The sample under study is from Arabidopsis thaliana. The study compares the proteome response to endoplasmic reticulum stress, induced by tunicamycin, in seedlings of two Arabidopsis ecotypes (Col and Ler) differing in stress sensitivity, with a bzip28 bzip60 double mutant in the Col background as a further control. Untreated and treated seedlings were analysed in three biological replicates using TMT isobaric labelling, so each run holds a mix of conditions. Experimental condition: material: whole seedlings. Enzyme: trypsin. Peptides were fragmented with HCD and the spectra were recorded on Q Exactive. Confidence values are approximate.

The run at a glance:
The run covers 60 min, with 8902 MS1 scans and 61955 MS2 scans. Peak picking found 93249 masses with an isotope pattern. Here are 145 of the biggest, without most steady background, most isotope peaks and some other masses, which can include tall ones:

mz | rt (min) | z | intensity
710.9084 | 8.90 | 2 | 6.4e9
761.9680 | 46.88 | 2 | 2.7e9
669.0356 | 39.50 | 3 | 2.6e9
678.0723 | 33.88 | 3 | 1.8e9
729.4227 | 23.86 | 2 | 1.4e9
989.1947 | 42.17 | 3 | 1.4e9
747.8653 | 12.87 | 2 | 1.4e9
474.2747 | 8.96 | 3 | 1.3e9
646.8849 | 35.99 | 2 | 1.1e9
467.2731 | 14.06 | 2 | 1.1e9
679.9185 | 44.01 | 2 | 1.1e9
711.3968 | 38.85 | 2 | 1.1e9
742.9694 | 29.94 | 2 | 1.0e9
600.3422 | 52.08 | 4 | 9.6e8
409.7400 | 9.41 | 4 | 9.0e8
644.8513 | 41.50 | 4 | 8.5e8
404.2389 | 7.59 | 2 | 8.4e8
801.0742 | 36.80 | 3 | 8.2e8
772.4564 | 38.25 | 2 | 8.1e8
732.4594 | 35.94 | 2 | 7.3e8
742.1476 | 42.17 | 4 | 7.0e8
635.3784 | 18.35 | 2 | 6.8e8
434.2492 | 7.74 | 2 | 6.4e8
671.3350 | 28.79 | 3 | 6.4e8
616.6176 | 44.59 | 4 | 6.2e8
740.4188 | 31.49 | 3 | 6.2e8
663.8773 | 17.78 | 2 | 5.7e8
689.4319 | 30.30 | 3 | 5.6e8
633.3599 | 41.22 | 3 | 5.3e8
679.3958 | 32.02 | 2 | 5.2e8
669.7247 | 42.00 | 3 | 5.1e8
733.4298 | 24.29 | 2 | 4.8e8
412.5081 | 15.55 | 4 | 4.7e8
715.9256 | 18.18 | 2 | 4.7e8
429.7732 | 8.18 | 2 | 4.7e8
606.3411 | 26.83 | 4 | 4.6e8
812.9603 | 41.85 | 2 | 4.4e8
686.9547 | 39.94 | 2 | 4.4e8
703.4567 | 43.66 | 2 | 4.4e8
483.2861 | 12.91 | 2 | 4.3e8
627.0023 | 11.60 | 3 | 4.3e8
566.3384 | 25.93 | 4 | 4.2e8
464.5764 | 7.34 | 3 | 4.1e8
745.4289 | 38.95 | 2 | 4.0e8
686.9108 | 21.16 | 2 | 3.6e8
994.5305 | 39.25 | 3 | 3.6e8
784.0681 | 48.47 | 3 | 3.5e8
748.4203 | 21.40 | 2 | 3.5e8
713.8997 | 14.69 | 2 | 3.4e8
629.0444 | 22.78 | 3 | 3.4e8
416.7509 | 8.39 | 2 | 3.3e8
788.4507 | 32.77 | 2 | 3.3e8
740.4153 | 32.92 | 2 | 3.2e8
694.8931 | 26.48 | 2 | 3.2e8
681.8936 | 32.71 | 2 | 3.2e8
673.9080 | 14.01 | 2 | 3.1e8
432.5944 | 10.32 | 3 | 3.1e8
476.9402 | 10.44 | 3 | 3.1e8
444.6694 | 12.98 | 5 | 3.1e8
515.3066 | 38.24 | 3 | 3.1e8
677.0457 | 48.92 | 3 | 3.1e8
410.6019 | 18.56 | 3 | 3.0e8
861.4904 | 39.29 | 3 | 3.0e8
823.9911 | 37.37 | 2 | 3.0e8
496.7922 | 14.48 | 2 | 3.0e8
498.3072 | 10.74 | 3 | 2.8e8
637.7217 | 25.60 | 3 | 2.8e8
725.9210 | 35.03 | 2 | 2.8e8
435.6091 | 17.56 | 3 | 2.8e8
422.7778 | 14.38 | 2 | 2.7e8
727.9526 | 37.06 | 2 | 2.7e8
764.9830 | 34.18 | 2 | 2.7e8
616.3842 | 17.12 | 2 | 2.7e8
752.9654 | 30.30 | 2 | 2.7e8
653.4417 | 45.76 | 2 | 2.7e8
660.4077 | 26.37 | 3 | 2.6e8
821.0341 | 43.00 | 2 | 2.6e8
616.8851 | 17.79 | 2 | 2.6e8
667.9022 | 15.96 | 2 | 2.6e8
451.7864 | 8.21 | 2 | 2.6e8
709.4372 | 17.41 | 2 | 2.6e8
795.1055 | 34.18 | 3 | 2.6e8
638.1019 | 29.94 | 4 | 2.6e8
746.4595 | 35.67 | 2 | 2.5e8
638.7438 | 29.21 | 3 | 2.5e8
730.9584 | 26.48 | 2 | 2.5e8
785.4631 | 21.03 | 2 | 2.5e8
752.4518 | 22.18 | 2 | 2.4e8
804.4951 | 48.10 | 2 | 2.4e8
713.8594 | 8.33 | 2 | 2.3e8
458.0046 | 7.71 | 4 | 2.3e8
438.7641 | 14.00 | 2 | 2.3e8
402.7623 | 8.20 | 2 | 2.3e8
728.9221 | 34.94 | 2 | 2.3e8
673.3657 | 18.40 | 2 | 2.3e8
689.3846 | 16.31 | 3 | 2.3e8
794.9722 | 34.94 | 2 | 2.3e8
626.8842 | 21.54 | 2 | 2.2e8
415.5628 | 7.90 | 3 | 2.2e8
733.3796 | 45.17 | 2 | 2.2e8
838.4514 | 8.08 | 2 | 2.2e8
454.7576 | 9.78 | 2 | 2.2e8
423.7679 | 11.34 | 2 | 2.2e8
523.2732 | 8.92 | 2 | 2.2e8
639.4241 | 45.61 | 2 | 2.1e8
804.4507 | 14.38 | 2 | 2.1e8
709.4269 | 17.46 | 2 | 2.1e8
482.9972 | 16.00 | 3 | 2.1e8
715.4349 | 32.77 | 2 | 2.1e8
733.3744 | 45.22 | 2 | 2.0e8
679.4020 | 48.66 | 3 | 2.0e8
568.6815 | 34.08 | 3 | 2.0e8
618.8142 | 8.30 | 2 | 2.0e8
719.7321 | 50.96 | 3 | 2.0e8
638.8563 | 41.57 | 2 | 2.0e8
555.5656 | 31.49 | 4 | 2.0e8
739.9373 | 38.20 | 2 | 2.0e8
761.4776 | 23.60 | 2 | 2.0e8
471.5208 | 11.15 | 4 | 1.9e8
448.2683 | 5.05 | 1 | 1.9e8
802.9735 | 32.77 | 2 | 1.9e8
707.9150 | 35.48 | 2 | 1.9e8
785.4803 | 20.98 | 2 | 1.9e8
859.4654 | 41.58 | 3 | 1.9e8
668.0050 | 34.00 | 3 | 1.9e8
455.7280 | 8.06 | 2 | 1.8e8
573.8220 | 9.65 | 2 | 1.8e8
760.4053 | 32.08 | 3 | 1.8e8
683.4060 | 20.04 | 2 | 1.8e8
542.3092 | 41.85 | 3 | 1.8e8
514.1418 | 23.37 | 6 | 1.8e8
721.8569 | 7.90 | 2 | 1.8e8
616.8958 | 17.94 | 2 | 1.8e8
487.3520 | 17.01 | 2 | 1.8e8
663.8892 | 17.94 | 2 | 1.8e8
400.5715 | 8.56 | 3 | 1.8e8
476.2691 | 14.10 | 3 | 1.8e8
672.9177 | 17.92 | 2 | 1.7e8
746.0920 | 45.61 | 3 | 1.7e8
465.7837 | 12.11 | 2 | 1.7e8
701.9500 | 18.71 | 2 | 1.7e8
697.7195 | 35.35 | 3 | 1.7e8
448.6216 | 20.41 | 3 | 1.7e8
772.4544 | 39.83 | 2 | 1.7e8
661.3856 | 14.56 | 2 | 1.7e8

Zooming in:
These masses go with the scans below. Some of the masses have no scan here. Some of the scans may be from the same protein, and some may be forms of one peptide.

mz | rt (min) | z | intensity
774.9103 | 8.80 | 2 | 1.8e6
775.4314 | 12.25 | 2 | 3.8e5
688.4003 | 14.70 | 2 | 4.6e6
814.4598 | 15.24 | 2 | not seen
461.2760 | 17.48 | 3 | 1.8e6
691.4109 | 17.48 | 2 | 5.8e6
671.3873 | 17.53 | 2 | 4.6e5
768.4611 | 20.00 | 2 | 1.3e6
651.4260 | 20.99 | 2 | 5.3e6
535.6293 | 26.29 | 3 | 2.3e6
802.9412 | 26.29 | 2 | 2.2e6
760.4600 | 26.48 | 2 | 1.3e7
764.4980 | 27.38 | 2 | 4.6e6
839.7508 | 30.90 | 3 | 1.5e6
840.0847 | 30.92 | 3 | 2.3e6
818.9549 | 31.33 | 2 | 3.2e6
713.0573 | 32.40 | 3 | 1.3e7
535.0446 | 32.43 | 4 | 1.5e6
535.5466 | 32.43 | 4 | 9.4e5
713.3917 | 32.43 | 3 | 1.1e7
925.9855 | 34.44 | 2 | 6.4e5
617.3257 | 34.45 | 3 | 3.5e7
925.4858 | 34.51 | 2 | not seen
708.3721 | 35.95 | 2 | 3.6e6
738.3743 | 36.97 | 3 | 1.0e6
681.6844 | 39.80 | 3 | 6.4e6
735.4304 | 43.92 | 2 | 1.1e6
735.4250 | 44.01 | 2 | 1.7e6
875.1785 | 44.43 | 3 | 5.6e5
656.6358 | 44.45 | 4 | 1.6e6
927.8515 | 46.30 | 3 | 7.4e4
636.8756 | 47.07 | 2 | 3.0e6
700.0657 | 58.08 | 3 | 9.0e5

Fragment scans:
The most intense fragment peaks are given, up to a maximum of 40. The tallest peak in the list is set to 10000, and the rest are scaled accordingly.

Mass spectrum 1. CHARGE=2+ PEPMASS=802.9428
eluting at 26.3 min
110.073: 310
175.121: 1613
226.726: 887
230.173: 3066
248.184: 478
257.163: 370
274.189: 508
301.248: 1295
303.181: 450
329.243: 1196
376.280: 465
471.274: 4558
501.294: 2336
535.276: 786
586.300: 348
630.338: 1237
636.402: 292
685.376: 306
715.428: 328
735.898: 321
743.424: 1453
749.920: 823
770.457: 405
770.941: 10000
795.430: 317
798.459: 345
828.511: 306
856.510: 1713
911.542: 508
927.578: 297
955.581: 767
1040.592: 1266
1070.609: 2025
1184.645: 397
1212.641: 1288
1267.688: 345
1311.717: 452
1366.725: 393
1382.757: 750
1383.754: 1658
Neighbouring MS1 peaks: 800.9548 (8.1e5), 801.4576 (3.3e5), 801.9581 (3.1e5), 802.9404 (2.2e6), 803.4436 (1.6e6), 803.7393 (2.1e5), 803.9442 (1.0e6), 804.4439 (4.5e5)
Assignments:
- 175.121: y1
- 230.173: intact tag
- 257.163: y2-NH3
- 274.189: y2
- 301.248: a1
- 329.243: b1
- 471.274: y5-CH4SO
- 501.294: b3
- 535.276: y5
- 586.300: y6-CH4SO
- 630.338: b4
- 685.376: y7-CH4SO
- 715.428: a5
- 743.424: b5
- 770.941: p-CH4SO 2+
- 798.459: y8-CH4SO
- 828.511: a6
- 856.510: b6
- 911.542: y9-CH4SO
- 927.578: a7
- 955.581: b7
- 1040.592: y10-CH4SO
- 1070.609: b8
- 1184.645: b10
- 1212.641: y12-CH4SO
- 1267.688: b11-CH4SO
Best hit: [+229.1629]-VGDELLVDGGM[+15.9949]VR
Confidence in the match: very high, 99%
Protein: Plastidial pyruvate kinase 1, chloroplastic (PKP1, Q9LIK0)

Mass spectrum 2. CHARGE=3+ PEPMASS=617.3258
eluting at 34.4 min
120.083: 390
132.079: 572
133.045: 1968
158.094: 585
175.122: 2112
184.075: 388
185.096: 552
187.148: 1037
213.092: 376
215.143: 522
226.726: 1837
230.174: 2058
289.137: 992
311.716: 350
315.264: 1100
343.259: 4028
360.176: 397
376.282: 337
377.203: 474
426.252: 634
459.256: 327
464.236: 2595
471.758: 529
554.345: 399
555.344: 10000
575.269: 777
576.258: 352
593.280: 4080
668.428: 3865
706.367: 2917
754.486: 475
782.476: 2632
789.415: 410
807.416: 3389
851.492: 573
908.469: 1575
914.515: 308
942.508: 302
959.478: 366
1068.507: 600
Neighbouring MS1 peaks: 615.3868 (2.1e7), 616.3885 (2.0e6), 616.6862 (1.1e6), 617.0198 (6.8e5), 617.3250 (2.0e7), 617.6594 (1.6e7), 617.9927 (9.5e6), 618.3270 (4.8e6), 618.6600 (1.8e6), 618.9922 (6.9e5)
Assignments:
- 133.045: imm. C(cam)
- 158.094: y1-NH3
- 175.122: y1
- 185.096: internal PD-CO
- 187.148: internal TI-CO
- 213.092: internal PD
- 215.143: internal TI
- 230.174: intact tag
- 289.137: y2-NH3
- 315.264: a1
- 343.259: b1
- 360.176: y3-NH3
- 377.203: y3
- 464.236: y4
- 555.344: b3
- 575.269: y5-H2O
- 576.258: y5-NH3
- 593.280: y5
- 668.428: b4
- 706.367: y6
- 754.486: a5
- 782.476: b5
- 807.416: y7
- 908.469: y8
- 914.515: a6
- 942.508: b6
- 1068.507: y9
Best hit: [+229.1629]-LPDLNC[+57.0215]TTIESAMR
Confidence in the match: very high, 99%
Protein: Large ribosomal subunit protein uL11c (RPL11, Q9MAP3)

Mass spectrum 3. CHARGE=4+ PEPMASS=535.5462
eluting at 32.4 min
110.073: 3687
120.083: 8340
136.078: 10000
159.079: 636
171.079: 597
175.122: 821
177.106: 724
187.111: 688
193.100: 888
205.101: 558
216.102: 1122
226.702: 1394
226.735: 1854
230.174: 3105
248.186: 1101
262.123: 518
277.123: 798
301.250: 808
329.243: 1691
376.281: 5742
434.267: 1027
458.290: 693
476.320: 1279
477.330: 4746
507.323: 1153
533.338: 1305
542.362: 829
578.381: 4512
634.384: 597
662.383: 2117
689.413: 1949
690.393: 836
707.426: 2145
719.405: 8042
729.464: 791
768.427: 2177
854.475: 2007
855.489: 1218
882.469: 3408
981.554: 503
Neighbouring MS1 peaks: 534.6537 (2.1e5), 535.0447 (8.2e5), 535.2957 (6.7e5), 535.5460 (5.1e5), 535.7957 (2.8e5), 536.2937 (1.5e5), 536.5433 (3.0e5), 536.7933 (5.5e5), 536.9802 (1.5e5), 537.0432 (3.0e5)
Assignments:
- 120.083: imm. F
- 136.078: imm. Y
- 159.079: internal TG
- 177.106: internal FG-CO
- 187.111: internal VS
- 205.101: internal FG
- 216.102: internal TGG
- 230.174: intact tag
- 262.123: internal GGF
- 277.123: internal FE
- 301.250: a1
- 329.243: b1
- 376.281: y1
- 476.320: b2
- 477.330: y2
- 533.338: b3
- 578.381: y3
- 634.384: a4
- 662.383: b4
- 689.413: y4-H2O
- 690.393: y4-NH3
- 707.426: y4
- 719.405: b5
- 854.475: a6
- 855.489: a6 isotope
- 882.469: b6
- 981.554: b7
Best hit: [+229.1629]-VFGEGYVSTGGFETTK[+229.1629] at M+2
Confidence in the match: very high, 99%
Protein: Phosphoethanolamine N-methyltransferase 2 (NMT2, Q944H0)

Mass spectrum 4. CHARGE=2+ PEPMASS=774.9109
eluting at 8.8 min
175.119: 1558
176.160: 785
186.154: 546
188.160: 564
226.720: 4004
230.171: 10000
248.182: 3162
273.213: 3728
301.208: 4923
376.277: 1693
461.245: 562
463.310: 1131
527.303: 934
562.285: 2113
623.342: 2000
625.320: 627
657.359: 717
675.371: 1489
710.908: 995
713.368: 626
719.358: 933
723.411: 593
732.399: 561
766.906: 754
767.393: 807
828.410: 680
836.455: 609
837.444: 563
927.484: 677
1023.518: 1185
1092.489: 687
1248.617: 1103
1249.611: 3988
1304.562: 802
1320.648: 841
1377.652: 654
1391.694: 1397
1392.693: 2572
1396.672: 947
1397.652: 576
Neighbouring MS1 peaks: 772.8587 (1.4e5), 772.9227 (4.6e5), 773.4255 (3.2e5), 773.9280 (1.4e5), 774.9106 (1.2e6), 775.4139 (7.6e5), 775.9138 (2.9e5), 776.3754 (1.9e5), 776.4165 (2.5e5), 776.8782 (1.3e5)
Assignments:
- 230.171: intact tag
- 273.213: a1
- 301.208: b1
- 376.277: y1
- 463.310: y2
- 527.303: b3
- 623.342: y3
- 713.368: b5
- 836.455: y5
- 1248.617: y9
Best hit: [+229.1629]-APEGENVC[+57.0215]SK[+229.1629]
Confidence in the match: high, 90%
Protein: Uncharacterized protein (AN1_LOCUS18952, A0A654FRW8)

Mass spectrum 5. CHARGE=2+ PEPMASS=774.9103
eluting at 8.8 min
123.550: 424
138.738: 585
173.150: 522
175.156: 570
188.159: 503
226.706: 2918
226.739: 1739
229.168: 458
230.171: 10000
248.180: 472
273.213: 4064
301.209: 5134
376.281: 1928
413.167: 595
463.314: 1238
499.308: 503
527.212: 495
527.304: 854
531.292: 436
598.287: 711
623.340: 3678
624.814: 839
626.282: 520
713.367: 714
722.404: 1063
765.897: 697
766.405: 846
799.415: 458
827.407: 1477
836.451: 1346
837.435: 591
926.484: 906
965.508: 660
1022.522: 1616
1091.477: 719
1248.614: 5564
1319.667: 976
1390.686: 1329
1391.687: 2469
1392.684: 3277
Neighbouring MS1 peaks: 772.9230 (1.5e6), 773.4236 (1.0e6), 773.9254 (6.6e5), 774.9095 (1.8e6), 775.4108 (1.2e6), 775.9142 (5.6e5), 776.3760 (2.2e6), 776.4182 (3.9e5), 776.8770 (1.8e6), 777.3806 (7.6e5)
The same precursor as scan 4 and at about the same time. Recurring here: that scan's b1, b3, b5, y1, y2, y3, y5 and y9.
Assignments:
- 230.171: intact tag
- 273.213: a1
- 301.209: b1
- 376.281: y1
- 413.167: internal PEGE
- 463.314: y2
- 499.308: a3
- 527.212: internal PEGEN
- 527.304: b3
- 623.340: y3
- 624.814: y9 2+
- 626.282: internal PEGENV
- 713.367: b5
- 722.404: y4
- 765.897: p-H2O 2+
- 766.405: p-NH3 2+
- 799.415: a6
- 827.407: b6
- 836.451: y5
- 926.484: b7
- 965.508: y6
- 1022.522: y7
- 1248.614: y9
Best hit: [+229.1629]-APEGENVC[+57.0215]SK[+229.1629]
Confidence in the match: high, 90%
Protein: Uncharacterized protein (AN1_LOCUS18952, A0A654FRW8)

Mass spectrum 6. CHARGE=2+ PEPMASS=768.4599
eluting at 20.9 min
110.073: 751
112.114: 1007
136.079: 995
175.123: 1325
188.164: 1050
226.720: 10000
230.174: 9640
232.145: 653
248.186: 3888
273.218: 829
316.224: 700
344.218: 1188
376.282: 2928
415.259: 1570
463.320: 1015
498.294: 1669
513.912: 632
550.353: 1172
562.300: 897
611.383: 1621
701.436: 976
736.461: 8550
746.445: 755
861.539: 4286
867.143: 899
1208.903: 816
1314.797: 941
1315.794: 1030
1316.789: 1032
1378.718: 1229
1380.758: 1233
Assignments:
- 230.174: intact tag
- 316.224: a1
- 344.218: b1
- 376.282: y1
- 415.259: b2
- 463.320: y2
- 498.294: b3-CH4SO
- 550.353: y3
- 562.300: b3
- 611.383: b4-CH4SO
- 736.461: p-CH4SO 2+
- 861.539: y6
Best hit: [+229.1629]-NAM[+15.9949]LPTISSK[+229.1629]
Confidence in the match: very high, 99%
Protein: Plastidial pyruvate kinase 1, chloroplastic (PKP1, Q9LIK0)

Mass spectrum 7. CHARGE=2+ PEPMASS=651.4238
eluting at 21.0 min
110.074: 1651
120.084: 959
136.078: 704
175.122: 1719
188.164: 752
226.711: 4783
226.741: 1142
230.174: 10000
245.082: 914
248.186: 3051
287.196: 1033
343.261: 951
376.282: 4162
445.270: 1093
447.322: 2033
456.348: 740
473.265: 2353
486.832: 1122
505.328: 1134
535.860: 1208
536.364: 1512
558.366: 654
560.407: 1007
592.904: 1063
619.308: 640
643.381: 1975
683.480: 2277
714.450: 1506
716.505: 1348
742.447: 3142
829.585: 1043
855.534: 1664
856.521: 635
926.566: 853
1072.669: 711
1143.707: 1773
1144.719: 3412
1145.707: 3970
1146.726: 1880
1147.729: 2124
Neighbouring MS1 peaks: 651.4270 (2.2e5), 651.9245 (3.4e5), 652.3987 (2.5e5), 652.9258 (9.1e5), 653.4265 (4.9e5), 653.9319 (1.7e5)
Assignments:
- 230.174: intact tag
- 287.196: b1
- 376.282: y1
- 445.270: a3
- 447.322: y2
- 473.265: b3
- 560.407: y3
- 643.381: b5
- 714.450: a6
- 716.505: y5
- 742.447: b6
- 829.585: y6
- 855.534: b7
- 926.566: b8
Best hit: [+229.1629]-GGEIGVIAK[+229.1629]
Confidence in the match: very high, 99%
Protein: Plastidial pyruvate kinase 1, chloroplastic (PKP1, Q9LIK0)

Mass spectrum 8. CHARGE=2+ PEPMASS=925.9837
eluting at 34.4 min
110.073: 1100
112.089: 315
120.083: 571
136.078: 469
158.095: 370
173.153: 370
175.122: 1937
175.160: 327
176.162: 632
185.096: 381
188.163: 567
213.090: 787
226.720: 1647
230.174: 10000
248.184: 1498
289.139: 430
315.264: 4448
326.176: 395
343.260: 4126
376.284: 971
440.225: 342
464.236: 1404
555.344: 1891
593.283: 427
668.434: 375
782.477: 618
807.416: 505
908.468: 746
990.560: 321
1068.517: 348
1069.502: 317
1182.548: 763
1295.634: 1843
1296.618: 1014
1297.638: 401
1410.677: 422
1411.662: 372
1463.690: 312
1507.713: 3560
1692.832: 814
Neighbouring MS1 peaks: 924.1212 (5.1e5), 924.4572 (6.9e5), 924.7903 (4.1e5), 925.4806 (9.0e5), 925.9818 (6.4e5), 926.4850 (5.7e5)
Assignments:
- 112.089: imm. R-NH3
- 158.095: y1-NH3
- 175.122: y1
- 185.096: internal PD-CO
- 213.090: internal PD
- 230.174: intact tag
- 289.139: y2-NH3
- 315.264: a1
- 326.176: internal PDL
- 343.260: b1
- 440.225: internal PDLN
- 464.236: y4
- 555.344: b3
- 593.283: y5
- 668.434: b4
- 782.477: b5
- 807.416: y7
- 908.468: y8
- 1182.548: y10
- 1295.634: y11
- 1296.618: y11 isotope
- 1297.638: y11 2nd isotope
- 1410.677: y12
- 1411.662: y12 isotope
- 1507.713: y13
Best hit: [+229.1629]-LPDLNC[+57.0215]TTIESAMR at M+1
Confidence in the match: very high, 99%
Protein: Large ribosomal subunit protein uL11c (RPL11, Q9MAP3)

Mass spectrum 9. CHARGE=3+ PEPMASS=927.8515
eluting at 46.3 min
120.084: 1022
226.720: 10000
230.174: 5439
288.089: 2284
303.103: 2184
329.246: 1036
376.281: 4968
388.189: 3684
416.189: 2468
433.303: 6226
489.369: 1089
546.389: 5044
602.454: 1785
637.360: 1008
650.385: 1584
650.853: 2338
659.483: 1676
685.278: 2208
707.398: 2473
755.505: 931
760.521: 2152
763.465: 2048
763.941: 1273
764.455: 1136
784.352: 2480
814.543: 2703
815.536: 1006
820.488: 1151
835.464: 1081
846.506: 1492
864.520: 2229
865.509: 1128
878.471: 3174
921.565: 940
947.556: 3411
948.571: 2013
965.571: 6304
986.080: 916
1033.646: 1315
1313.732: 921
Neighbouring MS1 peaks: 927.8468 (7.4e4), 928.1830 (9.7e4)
Assignments:
- 230.174: intact tag
- 376.281: y1
- 433.303: y2
- 546.389: y3
- 650.385: b4
- 659.483: y4
- 685.278: internal PPC[+57.0215]SEN
- 760.521: y5
- 763.465: b5
- 846.506: b6-H2O
- 864.520: b6
- 865.509: b6 isotope
- 947.556: b7-H2O
- 948.571: b7-H2O isotope
- 965.571: b7
- 1033.646: y7
Best hit: [+229.1629]-YIGSLTTPPC[+57.0215]SENVSWTILGK[+229.1629]
Confidence in the match: very high, 99%
Protein: Alpha carbonic anhydrase 1, chloroplastic (ACA1, O04846)

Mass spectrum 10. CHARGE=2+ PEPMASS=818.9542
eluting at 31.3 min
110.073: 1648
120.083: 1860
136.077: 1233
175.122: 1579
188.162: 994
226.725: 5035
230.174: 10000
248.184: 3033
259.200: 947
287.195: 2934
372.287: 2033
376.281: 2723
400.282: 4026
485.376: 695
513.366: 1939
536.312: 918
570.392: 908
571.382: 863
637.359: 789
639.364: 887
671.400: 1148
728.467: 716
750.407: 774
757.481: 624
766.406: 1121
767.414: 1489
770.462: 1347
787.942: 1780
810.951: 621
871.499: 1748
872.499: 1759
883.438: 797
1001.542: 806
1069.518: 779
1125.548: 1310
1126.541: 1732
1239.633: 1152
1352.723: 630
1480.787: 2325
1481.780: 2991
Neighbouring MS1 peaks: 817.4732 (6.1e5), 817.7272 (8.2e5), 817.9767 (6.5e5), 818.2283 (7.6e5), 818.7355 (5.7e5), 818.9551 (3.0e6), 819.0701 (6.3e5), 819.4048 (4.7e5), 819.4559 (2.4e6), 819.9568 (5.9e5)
Assignments:
- 230.174: intact tag
- 259.200: a1
- 287.195: b1
- 372.287: a2
- 376.281: y1
- 400.282: b2
- 485.376: a3
- 513.366: b3
- 536.312: y2
- 570.392: b4
- 637.359: y3
- 766.406: y4
- 871.499: b6
- 872.499: b6 isotope
Best hit: [+229.1629]-GLLGWDETC[+57.0215]K[+229.1629]
Confidence in the match: very high, 99%
Protein: EP1-like glycoprotein 3 (At1g78850, Q9ZVA4) (or a close relative)

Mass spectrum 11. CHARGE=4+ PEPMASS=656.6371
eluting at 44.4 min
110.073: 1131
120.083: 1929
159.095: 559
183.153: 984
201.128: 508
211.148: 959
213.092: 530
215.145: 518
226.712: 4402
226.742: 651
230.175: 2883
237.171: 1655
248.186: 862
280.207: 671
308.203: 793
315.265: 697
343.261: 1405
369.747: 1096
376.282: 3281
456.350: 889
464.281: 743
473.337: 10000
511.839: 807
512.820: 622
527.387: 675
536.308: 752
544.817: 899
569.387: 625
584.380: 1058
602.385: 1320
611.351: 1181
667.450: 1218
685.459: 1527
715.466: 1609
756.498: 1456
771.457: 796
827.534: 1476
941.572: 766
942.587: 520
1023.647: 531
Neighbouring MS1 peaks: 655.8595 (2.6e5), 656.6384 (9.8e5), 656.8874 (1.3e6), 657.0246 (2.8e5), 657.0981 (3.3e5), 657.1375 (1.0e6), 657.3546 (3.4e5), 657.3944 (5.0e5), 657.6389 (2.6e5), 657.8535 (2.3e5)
Assignments:
- 183.153: internal PI-CO
- 211.148: internal PI
- 213.092: internal DP
- 230.175: intact tag
- 237.171: y2 2+
- 308.203: internal PPI
- 315.265: a1
- 343.261: b1
- 376.282: y1
- 456.350: b2
- 473.337: y2
- 511.839: y7 2+
- 527.387: b3
- 584.380: y3-H2O
- 602.385: y3
- 667.450: b5-H2O
- 685.459: b5
- 715.466: y4
- 756.498: b6
- 827.534: b7
- 941.572: b8
- 942.587: b8 isotope
Best hit: [+229.1629]-IIAGTAANM[+15.9949]GIDIDPPILEPK[+229.1629]
Confidence in the match: very high, 99%
Protein: Large ribosomal subunit protein uL11c (RPL11, Q9MAP3)

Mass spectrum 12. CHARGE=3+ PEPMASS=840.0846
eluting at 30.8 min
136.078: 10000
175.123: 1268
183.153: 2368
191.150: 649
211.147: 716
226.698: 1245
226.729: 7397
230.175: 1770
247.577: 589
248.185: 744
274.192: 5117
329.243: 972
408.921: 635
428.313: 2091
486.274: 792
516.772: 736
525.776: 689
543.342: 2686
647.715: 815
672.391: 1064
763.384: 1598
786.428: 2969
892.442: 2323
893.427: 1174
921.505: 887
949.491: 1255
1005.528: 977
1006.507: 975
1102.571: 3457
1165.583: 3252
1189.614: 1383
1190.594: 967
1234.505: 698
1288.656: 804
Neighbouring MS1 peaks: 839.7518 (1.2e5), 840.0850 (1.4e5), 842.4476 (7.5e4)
Assignments:
- 136.078: imm. Y
- 175.123: y1
- 183.153: internal PI-CO
- 211.147: internal PI
- 230.175: intact tag
- 274.192: y2
- 329.243: b1
- 428.313: b2
- 486.274: y4
- 543.342: b3
- 672.391: b4
- 763.384: y6
- 786.428: b6
- 892.442: y7
- 921.505: a7
- 949.491: b7
- 1005.528: y8
- 1102.571: y9
- 1165.583: b9
- 1189.614: y10
Best hit: [+229.1629]-VVN[+0.9840]EGGYTDYSPIEYNPDVR at M+1
Confidence in the match: high, 90%
Protein: EP1-like glycoprotein 3 (At1g78850, Q9ZVA4) (or a close relative)

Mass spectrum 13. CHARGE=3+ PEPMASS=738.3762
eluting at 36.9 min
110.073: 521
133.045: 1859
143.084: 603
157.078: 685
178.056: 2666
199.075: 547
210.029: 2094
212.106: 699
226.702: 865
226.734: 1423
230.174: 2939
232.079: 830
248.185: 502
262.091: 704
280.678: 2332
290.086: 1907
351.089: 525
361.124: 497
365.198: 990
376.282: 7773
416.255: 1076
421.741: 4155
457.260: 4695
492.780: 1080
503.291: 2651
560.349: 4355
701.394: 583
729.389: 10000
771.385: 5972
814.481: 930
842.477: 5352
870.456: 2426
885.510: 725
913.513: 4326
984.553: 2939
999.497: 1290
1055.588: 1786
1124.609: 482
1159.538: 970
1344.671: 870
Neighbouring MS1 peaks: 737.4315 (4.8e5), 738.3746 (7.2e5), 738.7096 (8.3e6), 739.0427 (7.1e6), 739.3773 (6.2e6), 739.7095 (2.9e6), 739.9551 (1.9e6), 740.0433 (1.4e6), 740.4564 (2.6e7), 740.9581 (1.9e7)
Assignments:
- 230.174: intact tag
- 701.394: y6
- 771.385: b5
- 814.481: y7
- 870.456: b6
- 885.510: y8
Best hit: [+229.1629]-EEDAPVLDDDALNDLIAR
Confidence in the match: moderate, 80%
Alternatives: anything else [very low, 20%]
Protein: Chromatin structure-remodeling complex protein SYD (SYD, F4IHS2), if the peptide is right

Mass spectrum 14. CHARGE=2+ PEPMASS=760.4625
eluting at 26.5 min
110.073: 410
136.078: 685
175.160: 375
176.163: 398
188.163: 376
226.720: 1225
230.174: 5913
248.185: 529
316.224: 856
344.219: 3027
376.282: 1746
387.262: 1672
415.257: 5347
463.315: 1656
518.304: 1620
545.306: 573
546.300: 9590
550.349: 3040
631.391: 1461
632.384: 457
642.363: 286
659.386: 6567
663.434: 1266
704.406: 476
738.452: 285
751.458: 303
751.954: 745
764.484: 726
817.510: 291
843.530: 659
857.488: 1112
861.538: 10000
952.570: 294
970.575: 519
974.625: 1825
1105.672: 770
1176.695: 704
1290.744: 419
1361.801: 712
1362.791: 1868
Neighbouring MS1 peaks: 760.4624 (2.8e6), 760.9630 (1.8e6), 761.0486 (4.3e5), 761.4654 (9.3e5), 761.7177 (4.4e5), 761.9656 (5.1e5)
Relative to scan 6, the neutral mass is about 15.99 Da lighter. The peaks in common include scan 6's b1, b2, y1, y2, y3 and y6. Moved by the same mass: scan 6's b3 to 546.300.
Assignments:
- 230.174: intact tag
- 316.224: a1
- 344.219: b1
- 376.282: y1
- 387.262: a2
- 415.257: b2
- 463.315: y2
- 518.304: a3
- 546.300: b3
- 550.349: y3
- 631.391: a4
- 632.384: a4 isotope
- 642.363: b4-NH3
- 659.386: b4
- 663.434: y4
- 751.458: p-H2O 2+
- 751.954: p-NH3 2+
- 764.484: y5
- 843.530: y6-H2O
- 857.488: b6
- 861.538: y6
- 952.570: b7-H2O
- 970.575: b7
- 974.625: y7
- 1105.672: y8
- 1176.695: y9
Best hit: [+229.1629]-NAMLPTISSK[+229.1629]
Confidence in the match: very high, 99%
Protein: Plastidial pyruvate kinase 1, chloroplastic (PKP1, Q9LIK0)

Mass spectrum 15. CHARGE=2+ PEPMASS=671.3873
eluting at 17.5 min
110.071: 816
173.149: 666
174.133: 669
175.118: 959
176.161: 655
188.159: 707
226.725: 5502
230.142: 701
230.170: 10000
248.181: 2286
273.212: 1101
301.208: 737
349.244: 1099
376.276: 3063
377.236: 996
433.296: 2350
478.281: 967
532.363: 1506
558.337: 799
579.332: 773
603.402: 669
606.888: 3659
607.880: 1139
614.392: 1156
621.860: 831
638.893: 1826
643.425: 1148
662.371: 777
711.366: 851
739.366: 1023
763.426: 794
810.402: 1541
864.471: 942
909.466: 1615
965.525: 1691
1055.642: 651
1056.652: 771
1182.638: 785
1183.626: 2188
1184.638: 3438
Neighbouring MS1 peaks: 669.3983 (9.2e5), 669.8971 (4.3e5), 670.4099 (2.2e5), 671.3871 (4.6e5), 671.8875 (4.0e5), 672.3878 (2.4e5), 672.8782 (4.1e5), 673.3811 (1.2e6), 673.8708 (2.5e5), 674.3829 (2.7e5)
Assignments:
- 230.170: intact tag
- 349.244: a1
- 376.276: y1
- 377.236: b1
- 433.296: y2
- 478.281: b2
- 532.363: y3
- 579.332: b3
- 603.402: y4
- 662.371: p-H2O 2+
- 711.366: a4
- 739.366: b4
- 763.426: y5
- 810.402: b5
- 864.471: y6
- 909.466: b6
- 965.525: y7
Best hit: [+229.1629]-FTTC[+57.0215]AVGK[+229.1629]
Confidence in the match: high, 90%
Protein: Alpha carbonic anhydrase 1, chloroplastic (ACA1, O04846)

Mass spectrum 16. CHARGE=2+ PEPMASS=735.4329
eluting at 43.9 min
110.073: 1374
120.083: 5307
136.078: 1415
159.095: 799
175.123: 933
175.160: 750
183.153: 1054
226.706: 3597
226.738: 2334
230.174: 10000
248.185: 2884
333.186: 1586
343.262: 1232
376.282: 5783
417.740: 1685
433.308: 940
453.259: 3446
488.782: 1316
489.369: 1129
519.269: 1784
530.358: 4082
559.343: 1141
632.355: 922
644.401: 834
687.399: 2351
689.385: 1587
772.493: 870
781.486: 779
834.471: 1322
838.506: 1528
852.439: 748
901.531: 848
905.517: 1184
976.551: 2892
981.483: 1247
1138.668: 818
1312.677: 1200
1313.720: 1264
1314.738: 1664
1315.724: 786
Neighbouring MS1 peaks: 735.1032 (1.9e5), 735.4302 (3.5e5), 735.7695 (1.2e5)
Assignments:
- 136.078: imm. Y
- 159.095: imm. W
- 230.174: intact tag
- 333.186: b1
- 376.282: y1
- 489.369: y2
- 519.269: b2
- 632.355: b3
- 689.385: b4
- 781.486: y4
- 838.506: y5
- 852.439: b5
- 981.483: b6
Best hit: [+229.1629]-CWLGYELK[+229.1629]
Confidence in the match: very high, 99%
Protein: EP1-like glycoprotein 3 (At1g78850, Q9ZVA4) (or a close relative)

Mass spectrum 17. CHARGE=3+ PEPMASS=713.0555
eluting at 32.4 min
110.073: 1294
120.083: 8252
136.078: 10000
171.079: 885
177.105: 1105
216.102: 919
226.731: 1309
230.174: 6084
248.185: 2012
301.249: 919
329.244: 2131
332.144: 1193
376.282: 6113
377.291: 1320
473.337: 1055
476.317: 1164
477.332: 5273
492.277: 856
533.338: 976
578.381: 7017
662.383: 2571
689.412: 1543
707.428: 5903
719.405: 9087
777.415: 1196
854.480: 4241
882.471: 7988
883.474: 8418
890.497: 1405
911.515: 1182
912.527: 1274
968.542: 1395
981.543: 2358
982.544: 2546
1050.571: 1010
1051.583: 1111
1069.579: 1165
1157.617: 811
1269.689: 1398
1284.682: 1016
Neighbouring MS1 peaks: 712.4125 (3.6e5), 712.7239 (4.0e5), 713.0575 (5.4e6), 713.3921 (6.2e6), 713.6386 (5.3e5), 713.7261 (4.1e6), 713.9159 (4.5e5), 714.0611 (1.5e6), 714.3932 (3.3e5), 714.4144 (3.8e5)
Assignments:
- 120.083: imm. F
- 136.078: imm. Y
- 216.102: internal TGG
- 230.174: intact tag
- 301.249: a1
- 329.244: b1
- 376.282: y1
- 377.291: y1 isotope
- 476.317: b2
- 477.332: y2
- 533.338: b3
- 578.381: y3
- 662.383: b4
- 689.412: y4-H2O
- 707.428: y4
- 719.405: b5
- 854.480: a6
- 882.471: b6
- 883.474: b6 isotope
- 911.515: y6
- 912.527: y6 isotope
- 968.542: y7
- 981.543: b7
- 982.544: b7 isotope
- 1050.571: b8-H2O
- 1051.583: y8-H2O
Best hit: [+229.1629]-VFGEGYVSTGGFETTK[+229.1629]
Confidence in the match: very high, 99%
Protein: Phosphoethanolamine N-methyltransferase 2 (NMT2, Q944H0)

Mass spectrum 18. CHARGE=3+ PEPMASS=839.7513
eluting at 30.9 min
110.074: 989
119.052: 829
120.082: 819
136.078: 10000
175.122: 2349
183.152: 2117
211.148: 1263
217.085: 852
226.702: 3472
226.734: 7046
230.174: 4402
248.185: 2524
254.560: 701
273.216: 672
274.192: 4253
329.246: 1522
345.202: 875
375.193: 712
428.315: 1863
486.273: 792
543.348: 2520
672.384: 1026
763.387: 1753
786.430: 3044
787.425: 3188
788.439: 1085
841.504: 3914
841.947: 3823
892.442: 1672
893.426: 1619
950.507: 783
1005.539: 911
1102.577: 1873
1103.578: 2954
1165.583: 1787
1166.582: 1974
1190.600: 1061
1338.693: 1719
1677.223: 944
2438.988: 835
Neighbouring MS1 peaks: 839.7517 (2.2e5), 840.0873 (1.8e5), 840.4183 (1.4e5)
Assignments:
- 136.078: imm. Y
- 175.122: y1
- 183.152: internal PI-CO
- 211.148: internal PI
- 217.085: internal TD
- 230.174: intact tag
- 274.192: y2
- 329.246: b1
- 428.315: b2
- 486.273: y4
- 543.348: b3
- 672.384: b4
- 763.387: y6
- 786.430: b6
- 892.442: y7
- 1005.539: y8
- 1102.577: y9
- 1165.583: b9
- 1166.582: b9 isotope
Best hit: [+229.1629]-VVN[+0.9840]EGGYTDYSPIEYNPDVR
Confidence in the match: very high, 99%
Protein: EP1-like glycoprotein 3 (At1g78850, Q9ZVA4) (or a close relative)

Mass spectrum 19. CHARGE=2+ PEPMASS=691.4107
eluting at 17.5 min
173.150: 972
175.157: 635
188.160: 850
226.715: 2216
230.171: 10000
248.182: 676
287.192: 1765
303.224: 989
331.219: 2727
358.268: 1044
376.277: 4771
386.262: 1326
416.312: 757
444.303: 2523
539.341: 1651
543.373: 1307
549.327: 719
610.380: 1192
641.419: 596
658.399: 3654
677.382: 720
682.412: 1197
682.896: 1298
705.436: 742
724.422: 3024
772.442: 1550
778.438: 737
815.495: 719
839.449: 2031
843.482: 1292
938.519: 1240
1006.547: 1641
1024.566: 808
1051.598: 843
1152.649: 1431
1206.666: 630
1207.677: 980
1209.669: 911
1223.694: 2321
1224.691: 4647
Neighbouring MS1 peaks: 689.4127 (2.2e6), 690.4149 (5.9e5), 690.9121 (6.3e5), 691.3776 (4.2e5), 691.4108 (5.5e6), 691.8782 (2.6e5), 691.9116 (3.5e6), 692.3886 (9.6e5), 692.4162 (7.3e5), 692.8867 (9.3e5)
Assignments:
- 230.171: intact tag
- 303.224: a1
- 331.219: b1
- 358.268: y1-H2O
- 376.277: y1
- 416.312: a2
- 444.303: b2
- 539.341: y2
- 543.373: b3
- 610.380: y3
- 658.399: b4
- 682.412: p-H2O 2+
- 682.896: p-NH3 2+
- 724.422: y4
- 772.442: b5
- 815.495: a6
- 839.449: y5
- 843.482: b6
- 938.519: y6
- 1006.547: b7
- 1051.598: y7
Best hit: [+229.1629]-TLVDNAYK[+229.1629]
Confidence in the match: high, 90%
Protein: Uncharacterized protein (AXX17_At5g05610, A0A178UFW7)

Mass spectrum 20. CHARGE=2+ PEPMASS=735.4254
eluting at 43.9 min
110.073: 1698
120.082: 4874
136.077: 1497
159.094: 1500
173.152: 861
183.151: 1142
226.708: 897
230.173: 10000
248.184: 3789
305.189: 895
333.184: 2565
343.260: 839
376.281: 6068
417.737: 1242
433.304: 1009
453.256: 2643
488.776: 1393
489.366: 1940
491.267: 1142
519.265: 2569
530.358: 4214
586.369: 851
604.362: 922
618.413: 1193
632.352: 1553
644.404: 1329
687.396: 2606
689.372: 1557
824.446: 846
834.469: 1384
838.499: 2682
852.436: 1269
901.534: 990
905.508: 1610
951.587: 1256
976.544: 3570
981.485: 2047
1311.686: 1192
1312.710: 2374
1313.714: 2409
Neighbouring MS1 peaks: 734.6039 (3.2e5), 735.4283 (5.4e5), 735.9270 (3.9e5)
Same precursor as scan 16 and at about the same time. Recurring here: scan 16's b2, b3, b4, b5, b6, y1, y2 and y5.
Assignments:
- 136.077: imm. Y
- 159.094: imm. W
- 230.173: intact tag
- 305.189: a1
- 333.184: b1
- 376.281: y1
- 489.366: y2
- 491.267: a2
- 519.265: b2
- 604.362: a3
- 618.413: y3
- 632.352: b3
- 689.372: b4
- 824.446: a5
- 838.499: y5
- 852.436: b5
- 951.587: y6
- 981.485: b6
Best hit: [+229.1629]-CWLGYELK[+229.1629]
Confidence in the match: very high, 99%
Protein: EP1-like glycoprotein 3 (At1g78850, Q9ZVA4) (or a close relative)

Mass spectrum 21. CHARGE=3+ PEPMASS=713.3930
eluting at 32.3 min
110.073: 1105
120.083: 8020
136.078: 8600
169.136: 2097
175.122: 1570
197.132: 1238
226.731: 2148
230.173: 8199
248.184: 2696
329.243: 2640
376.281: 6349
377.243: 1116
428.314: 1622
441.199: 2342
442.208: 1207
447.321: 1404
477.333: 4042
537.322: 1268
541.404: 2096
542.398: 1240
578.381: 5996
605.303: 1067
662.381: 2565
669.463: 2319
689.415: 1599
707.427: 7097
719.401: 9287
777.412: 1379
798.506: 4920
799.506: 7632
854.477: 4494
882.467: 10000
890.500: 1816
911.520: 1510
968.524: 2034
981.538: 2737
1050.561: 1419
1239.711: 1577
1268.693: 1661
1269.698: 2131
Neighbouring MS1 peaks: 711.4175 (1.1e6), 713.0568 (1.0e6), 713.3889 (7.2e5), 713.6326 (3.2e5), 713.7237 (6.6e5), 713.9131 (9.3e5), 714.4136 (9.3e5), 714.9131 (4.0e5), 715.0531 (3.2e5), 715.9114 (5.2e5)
Assignments:
- 120.083: imm. F
- 136.078: imm. Y
- 230.173: intact tag
- 329.243: b1
- 376.281: y1
- 477.333: y2
- 578.381: y3
- 662.381: b4
- 689.415: y4-H2O
- 707.427: y4
- 719.401: b5
- 854.477: a6
- 882.467: b6
- 911.520: y6
- 981.538: b7
- 1050.561: b8-H2O
Best hit: [+229.1629]-VFGEGYVSTGGFETTK[+229.1629] at M+1
Confidence in the match: very high, 99%
Protein: Phosphoethanolamine N-methyltransferase 2 (NMT2, Q944H0)

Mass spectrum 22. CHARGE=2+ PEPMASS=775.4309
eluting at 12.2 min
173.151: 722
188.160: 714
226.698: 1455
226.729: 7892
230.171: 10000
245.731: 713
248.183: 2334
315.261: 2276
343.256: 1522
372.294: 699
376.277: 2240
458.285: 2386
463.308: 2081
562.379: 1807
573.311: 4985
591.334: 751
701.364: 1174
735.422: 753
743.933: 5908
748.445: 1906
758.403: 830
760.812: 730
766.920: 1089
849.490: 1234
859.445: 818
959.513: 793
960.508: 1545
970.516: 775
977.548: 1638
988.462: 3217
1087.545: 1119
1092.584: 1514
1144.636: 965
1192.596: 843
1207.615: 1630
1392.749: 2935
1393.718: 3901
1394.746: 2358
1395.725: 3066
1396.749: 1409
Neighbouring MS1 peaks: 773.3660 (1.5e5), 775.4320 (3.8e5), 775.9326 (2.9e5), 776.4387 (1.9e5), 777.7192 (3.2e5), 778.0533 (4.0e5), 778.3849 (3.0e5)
Assignments:
- 230.171: intact tag
- 315.261: a1
- 343.256: b1
- 376.277: y1
- 458.285: b2
- 463.308: y2
- 562.379: y3
- 573.311: b3
- 701.364: b4
- 748.445: y5
- 766.920: p-NH3 2+
- 849.490: y6
- 859.445: b6
- 960.508: y7-NH3
- 977.548: y7
- 988.462: b7
- 1087.545: b8
- 1092.584: y8
- 1207.615: y9
Best hit: [+229.1629]-IDDQTGEVSK[+229.1629]
Confidence in the match: very high, 99%
Protein: Chromatin structure-remodeling complex protein SYD (SYD, F4IHS2)

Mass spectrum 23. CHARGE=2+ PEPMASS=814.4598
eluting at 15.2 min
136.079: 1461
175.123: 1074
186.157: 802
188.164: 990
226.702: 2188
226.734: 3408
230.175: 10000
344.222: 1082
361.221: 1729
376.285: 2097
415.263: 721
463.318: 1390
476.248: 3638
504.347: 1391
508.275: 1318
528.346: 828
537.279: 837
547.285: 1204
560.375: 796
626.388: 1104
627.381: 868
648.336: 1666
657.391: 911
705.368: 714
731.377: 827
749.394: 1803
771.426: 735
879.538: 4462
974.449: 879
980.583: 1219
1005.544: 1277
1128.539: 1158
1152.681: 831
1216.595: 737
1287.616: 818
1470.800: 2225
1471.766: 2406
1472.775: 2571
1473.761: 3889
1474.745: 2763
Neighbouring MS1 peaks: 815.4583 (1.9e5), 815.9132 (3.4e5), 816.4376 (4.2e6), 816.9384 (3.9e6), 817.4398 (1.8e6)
Assignments:
- 230.175: intact tag
- 376.285: y1
- 463.318: y2
- 560.375: y3
- 648.336: b4
- 731.377: b5-H2O
- 749.394: b5
- 879.538: y6
- 980.583: y7
Best hit: [+229.1629]-STETTTAFPSK[+229.1629]
Confidence in the match: very high, 99%
Protein: Nuclear pore complex protein NUP50B (NUP50B, Q9LW88)

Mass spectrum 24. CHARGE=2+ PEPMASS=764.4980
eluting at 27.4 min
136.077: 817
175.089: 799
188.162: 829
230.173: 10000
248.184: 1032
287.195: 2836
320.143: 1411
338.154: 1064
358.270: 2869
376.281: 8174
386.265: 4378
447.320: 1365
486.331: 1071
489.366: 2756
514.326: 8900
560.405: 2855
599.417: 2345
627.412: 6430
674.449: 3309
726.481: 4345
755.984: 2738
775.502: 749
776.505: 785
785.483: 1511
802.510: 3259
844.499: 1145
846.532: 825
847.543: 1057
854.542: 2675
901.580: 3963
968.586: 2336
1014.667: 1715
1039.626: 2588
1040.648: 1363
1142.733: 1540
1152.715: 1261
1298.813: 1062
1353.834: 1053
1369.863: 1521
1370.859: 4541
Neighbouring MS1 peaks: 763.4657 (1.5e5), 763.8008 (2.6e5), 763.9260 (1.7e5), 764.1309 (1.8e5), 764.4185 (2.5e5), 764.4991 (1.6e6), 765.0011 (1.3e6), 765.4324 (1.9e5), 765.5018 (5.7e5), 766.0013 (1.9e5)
Assignments:
- 230.173: intact tag
- 287.195: b1
- 358.270: a2
- 376.281: y1
- 386.265: b2
- 486.331: a3
- 489.366: y2
- 514.326: b3
- 560.405: y3
- 599.417: a4
- 627.412: b4
- 674.449: y4
- 726.481: b5
- 755.984: p-NH3 2+
- 785.483: y5-NH3
- 802.510: y5
- 854.542: b6
- 901.580: y6
- 968.586: b7
- 1014.667: y7
- 1039.626: b8
- 1142.733: y8
- 1152.715: b9
Best hit: [+229.1629]-GVQIVQNALK[+229.1629]
Confidence in the match: very high, 99%
Protein: Chaperonin CPN60-like 2, mitochondrial (At3g13860, Q93ZM7)

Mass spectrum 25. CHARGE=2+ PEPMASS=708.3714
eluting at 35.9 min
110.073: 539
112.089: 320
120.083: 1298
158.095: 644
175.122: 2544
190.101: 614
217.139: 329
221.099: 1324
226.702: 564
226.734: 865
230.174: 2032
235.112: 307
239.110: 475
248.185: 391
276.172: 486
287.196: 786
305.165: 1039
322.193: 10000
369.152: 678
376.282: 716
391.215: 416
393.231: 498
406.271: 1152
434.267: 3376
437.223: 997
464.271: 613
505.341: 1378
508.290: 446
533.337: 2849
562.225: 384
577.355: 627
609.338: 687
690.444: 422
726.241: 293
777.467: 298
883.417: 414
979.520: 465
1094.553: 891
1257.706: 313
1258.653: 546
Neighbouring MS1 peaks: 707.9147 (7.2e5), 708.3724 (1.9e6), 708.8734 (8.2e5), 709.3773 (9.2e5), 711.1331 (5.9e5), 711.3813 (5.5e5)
Assignments:
- 112.089: imm. R-NH3
- 120.083: imm. F
- 158.095: y1-NH3
- 175.122: y1
- 230.174: intact tag
- 235.112: internal FS
- 287.196: b1
- 305.165: y2-NH3
- 322.193: y2
- 406.271: a2
- 434.267: b2
- 437.223: y3
- 505.341: a3
- 533.337: b3
- 562.225: internal PFSDN[+0.9840]
- 777.467: b5
- 883.417: y7
- 979.520: b7
- 1094.553: b8
Best hit: [+229.1629]-GFVPFSDN[+0.9840]FR
Confidence in the match: very high, 99%
Protein: EP1-like glycoprotein 3 (At1g78850, Q9ZVA4) (or a close relative)

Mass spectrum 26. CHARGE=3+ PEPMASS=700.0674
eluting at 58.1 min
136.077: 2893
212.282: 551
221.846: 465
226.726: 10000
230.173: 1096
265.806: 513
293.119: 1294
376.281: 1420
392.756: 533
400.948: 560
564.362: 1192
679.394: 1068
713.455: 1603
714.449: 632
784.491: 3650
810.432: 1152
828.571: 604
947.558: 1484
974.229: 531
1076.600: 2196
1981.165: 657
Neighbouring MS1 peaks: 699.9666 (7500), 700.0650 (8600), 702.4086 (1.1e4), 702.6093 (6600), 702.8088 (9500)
Assignments:
- 136.077: imm. Y
- 230.173: intact tag
- 293.119: internal YE
- 376.281: y1
- 564.362: y3
- 679.394: y4
- 713.455: b4
- 714.449: b4 isotope
- 784.491: b5
- 810.432: y5
- 947.558: b6
- 1076.600: b7
Best hit: [+229.1629]-LIQEAYEVLMDSTK[+229.1629]
Confidence in the match: very high, 99%
Protein: Uncharacterized protein (AXX17_At5g05610, A0A178UFW7)

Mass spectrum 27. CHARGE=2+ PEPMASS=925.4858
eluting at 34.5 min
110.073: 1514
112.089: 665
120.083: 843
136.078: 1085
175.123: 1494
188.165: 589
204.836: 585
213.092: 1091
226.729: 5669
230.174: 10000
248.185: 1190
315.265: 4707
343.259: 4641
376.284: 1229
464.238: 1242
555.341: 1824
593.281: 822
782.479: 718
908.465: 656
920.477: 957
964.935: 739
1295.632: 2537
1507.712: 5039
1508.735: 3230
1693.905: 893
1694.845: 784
The same neutral mass as scan 2, at another charge and at about the same time. Shared peaks include that scan's b1, b3, b5, y1, y4, y5 and y8.
Assignments:
- 112.089: imm. R-NH3
- 175.123: y1
- 213.092: internal PD
- 230.174: intact tag
- 315.265: a1
- 343.259: b1
- 464.238: y4
- 555.341: b3
- 593.281: y5
- 782.479: b5
- 908.465: y8
- 1295.632: y11
- 1507.712: y13
- 1508.735: y13 isotope
Best hit: [+229.1629]-LPDLNC[+57.0215]TTIESAMR
Confidence in the match: very high, 99%
Protein: Large ribosomal subunit protein uL11c (RPL11, Q9MAP3)

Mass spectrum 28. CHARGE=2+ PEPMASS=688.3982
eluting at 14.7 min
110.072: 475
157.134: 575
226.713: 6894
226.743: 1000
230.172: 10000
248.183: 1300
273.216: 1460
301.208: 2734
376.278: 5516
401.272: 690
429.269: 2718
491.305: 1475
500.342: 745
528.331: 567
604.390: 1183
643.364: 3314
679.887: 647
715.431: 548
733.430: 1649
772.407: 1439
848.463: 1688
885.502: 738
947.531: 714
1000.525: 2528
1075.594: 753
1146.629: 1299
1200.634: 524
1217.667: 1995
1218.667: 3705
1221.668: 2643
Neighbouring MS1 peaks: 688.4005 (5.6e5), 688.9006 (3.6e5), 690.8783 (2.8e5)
Assignments:
- 230.172: intact tag
- 273.216: a1
- 301.208: b1
- 376.278: y1
- 401.272: a2
- 429.269: b2
- 491.305: y2
- 500.342: a3
- 528.331: b3
- 604.390: y3
- 643.364: b4
- 679.887: p-NH3 2+
- 715.431: y4-H2O
- 733.430: y4
- 772.407: b5
- 848.463: y5
- 885.502: b6
- 947.531: y6
- 1000.525: b7
- 1075.594: y7
Best hit: [+229.1629]-AQVDELDK[+229.1629]
Confidence in the match: high, 90%
Protein: Uncharacterized protein (AN1_LOCUS18952, A0A654FRW8)

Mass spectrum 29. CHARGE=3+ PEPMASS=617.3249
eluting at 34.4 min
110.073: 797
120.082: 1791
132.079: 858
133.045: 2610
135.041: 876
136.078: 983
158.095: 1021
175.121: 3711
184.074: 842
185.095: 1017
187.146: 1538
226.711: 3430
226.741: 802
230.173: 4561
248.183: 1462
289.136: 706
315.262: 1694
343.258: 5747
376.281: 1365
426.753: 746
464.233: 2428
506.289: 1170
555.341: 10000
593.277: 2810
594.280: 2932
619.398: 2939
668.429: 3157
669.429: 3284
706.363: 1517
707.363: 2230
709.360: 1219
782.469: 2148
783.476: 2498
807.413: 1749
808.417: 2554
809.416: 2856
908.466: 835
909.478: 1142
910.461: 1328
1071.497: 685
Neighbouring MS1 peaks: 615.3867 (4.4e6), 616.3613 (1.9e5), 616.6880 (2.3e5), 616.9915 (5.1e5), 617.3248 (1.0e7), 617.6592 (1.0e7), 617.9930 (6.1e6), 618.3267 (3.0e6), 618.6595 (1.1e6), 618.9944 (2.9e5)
The same precursor as scan 2 and at about the same time. Shared peaks include scan 2's b4, b5, y1, y4, y5, y6, y7 and y8.
Assignments:
- 133.045: imm. C(cam)
- 158.095: y1-NH3
- 175.121: y1
- 230.173: intact tag
- 289.136: y2-NH3
- 315.262: a1
- 343.258: b1
- 464.233: y4
- 555.341: b3
- 593.277: y5
- 668.429: b4
- 706.363: y6
- 782.469: b5
- 807.413: y7
- 908.466: y8
Best hit: [+229.1629]-LPDLNC[+57.0215]TTIESAMR
Confidence in the match: very high, 99%
Protein: Large ribosomal subunit protein uL11c (RPL11, Q9MAP3)

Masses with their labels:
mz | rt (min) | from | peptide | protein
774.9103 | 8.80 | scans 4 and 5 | [+229.1629]-APEGENVC[+57.0215]SK[+229.1629] | Uncharacterized protein (A0A654FRW8)
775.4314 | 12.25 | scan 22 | [+229.1629]-IDDQTGEVSK[+229.1629] | SYD
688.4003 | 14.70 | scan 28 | [+229.1629]-AQVDELDK[+229.1629] | Uncharacterized protein (A0A654FRW8)
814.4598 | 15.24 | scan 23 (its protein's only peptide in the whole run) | [+229.1629]-STETTTAFPSK[+229.1629] | NUP50B (rests on one peptide)
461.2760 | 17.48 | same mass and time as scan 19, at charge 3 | [+229.1629]-TLVDNAYK[+229.1629] | Uncharacterized protein (A0A178UFW7)
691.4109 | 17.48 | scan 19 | [+229.1629]-TLVDNAYK[+229.1629] | Uncharacterized protein (A0A178UFW7)
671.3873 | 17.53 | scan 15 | [+229.1629]-FTTC[+57.0215]AVGK[+229.1629] | ACA1
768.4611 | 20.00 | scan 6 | [+229.1629]-NAM[+15.9949]LPTISSK[+229.1629] | PKP1
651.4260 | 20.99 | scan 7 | [+229.1629]-GGEIGVIAK[+229.1629] | PKP1
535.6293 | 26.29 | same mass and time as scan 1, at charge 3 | [+229.1629]-VGDELLVDGGM[+15.9949]VR | PKP1
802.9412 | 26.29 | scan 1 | [+229.1629]-VGDELLVDGGM[+15.9949]VR | PKP1
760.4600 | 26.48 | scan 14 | [+229.1629]-NAMLPTISSK[+229.1629] | PKP1
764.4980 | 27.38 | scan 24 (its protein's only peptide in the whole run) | [+229.1629]-GVQIVQNALK[+229.1629] | At3g13860 (rests on one peptide)
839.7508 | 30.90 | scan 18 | [+229.1629]-VVN[+0.9840]EGGYTDYSPIEYNPDVR | At1g78850 (or a close relative)
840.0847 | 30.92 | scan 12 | [+229.1629]-VVN[+0.9840]EGGYTDYSPIEYNPDVR at M+1 | At1g78850 (or a close relative)
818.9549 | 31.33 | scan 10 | [+229.1629]-GLLGWDETC[+57.0215]K[+229.1629] | At1g78850 (or a close relative)
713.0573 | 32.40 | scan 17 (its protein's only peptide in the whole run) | [+229.1629]-VFGEGYVSTGGFETTK[+229.1629] | NMT2 (rests on one peptide)
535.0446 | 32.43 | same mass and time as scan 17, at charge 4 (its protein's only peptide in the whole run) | [+229.1629]-VFGEGYVSTGGFETTK[+229.1629] | NMT2 (rests on one peptide)
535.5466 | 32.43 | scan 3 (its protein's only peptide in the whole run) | [+229.1629]-VFGEGYVSTGGFETTK[+229.1629] at M+2 | NMT2 (rests on one peptide)
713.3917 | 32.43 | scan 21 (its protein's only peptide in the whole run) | [+229.1629]-VFGEGYVSTGGFETTK[+229.1629] at M+1 | NMT2 (rests on one peptide)
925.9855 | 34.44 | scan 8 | [+229.1629]-LPDLNC[+57.0215]TTIESAMR at M+1 | RPL11
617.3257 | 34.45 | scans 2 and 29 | [+229.1629]-LPDLNC[+57.0215]TTIESAMR | RPL11
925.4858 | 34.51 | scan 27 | [+229.1629]-LPDLNC[+57.0215]TTIESAMR | RPL11
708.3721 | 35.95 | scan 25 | [+229.1629]-GFVPFSDN[+0.9840]FR | At1g78850 (or a close relative)
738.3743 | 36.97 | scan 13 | [+229.1629]-EEDAPVLDDDALNDLIAR (uncertain) | SYD, if the peptide is right
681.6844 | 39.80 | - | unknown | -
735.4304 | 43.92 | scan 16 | [+229.1629]-CWLGYELK[+229.1629] | At1g78850 (or a close relative)
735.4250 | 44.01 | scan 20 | [+229.1629]-CWLGYELK[+229.1629] | At1g78850 (or a close relative)
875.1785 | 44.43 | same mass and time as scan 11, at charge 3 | [+229.1629]-IIAGTAANM[+15.9949]GIDIDPPILEPK[+229.1629] | RPL11
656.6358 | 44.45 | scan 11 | [+229.1629]-IIAGTAANM[+15.9949]GIDIDPPILEPK[+229.1629] | RPL11
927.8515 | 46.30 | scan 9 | [+229.1629]-YIGSLTTPPC[+57.0215]SENVSWTILGK[+229.1629] | ACA1
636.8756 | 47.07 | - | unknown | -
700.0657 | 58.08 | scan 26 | [+229.1629]-LIQEAYEVLMDSTK[+229.1629] | Uncharacterized protein (A0A178UFW7)

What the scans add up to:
- Scans 1, 6, 7 and 14: 3 peptides of Plastidial pyruvate kinase 1, chloroplastic (PKP1, Q9LIK0). These scans cover residues 235-247, 287-296 and 336-344 of its 596 residues.
- Scans 2, 8, 11, 27 and 29: 2 peptides of Large ribosomal subunit protein uL11c (RPL11, Q9MAP3). These scans cover residues 182-216 of its 222 residues.
- Scans 4, 5 and 28: 2 peptides of Uncharacterized protein (AN1_LOCUS18952, A0A654FRW8). These scans cover residues 205-212 and 470-479 of its 540 residues.
- Scans 9 and 15: 2 peptides of Alpha carbonic anhydrase 1, chloroplastic (ACA1, O04846). These scans cover residues 49-56 and 207-227 of its 284 residues.
- Scans 10, 12, 16, 18, 20 and 25: 4 peptides of EP1-like glycoprotein 3 (At1g78850, Q9ZVA4). These scans cover residues 32-61, 340-349 and 409-416 of its 441 residues. Each could also come from a close relative.
- Scans 19 and 26: 2 peptides of Uncharacterized protein (AXX17_At5g05610, A0A178UFW7). These scans cover residues 161-174 and 286-293 of its 663 residues.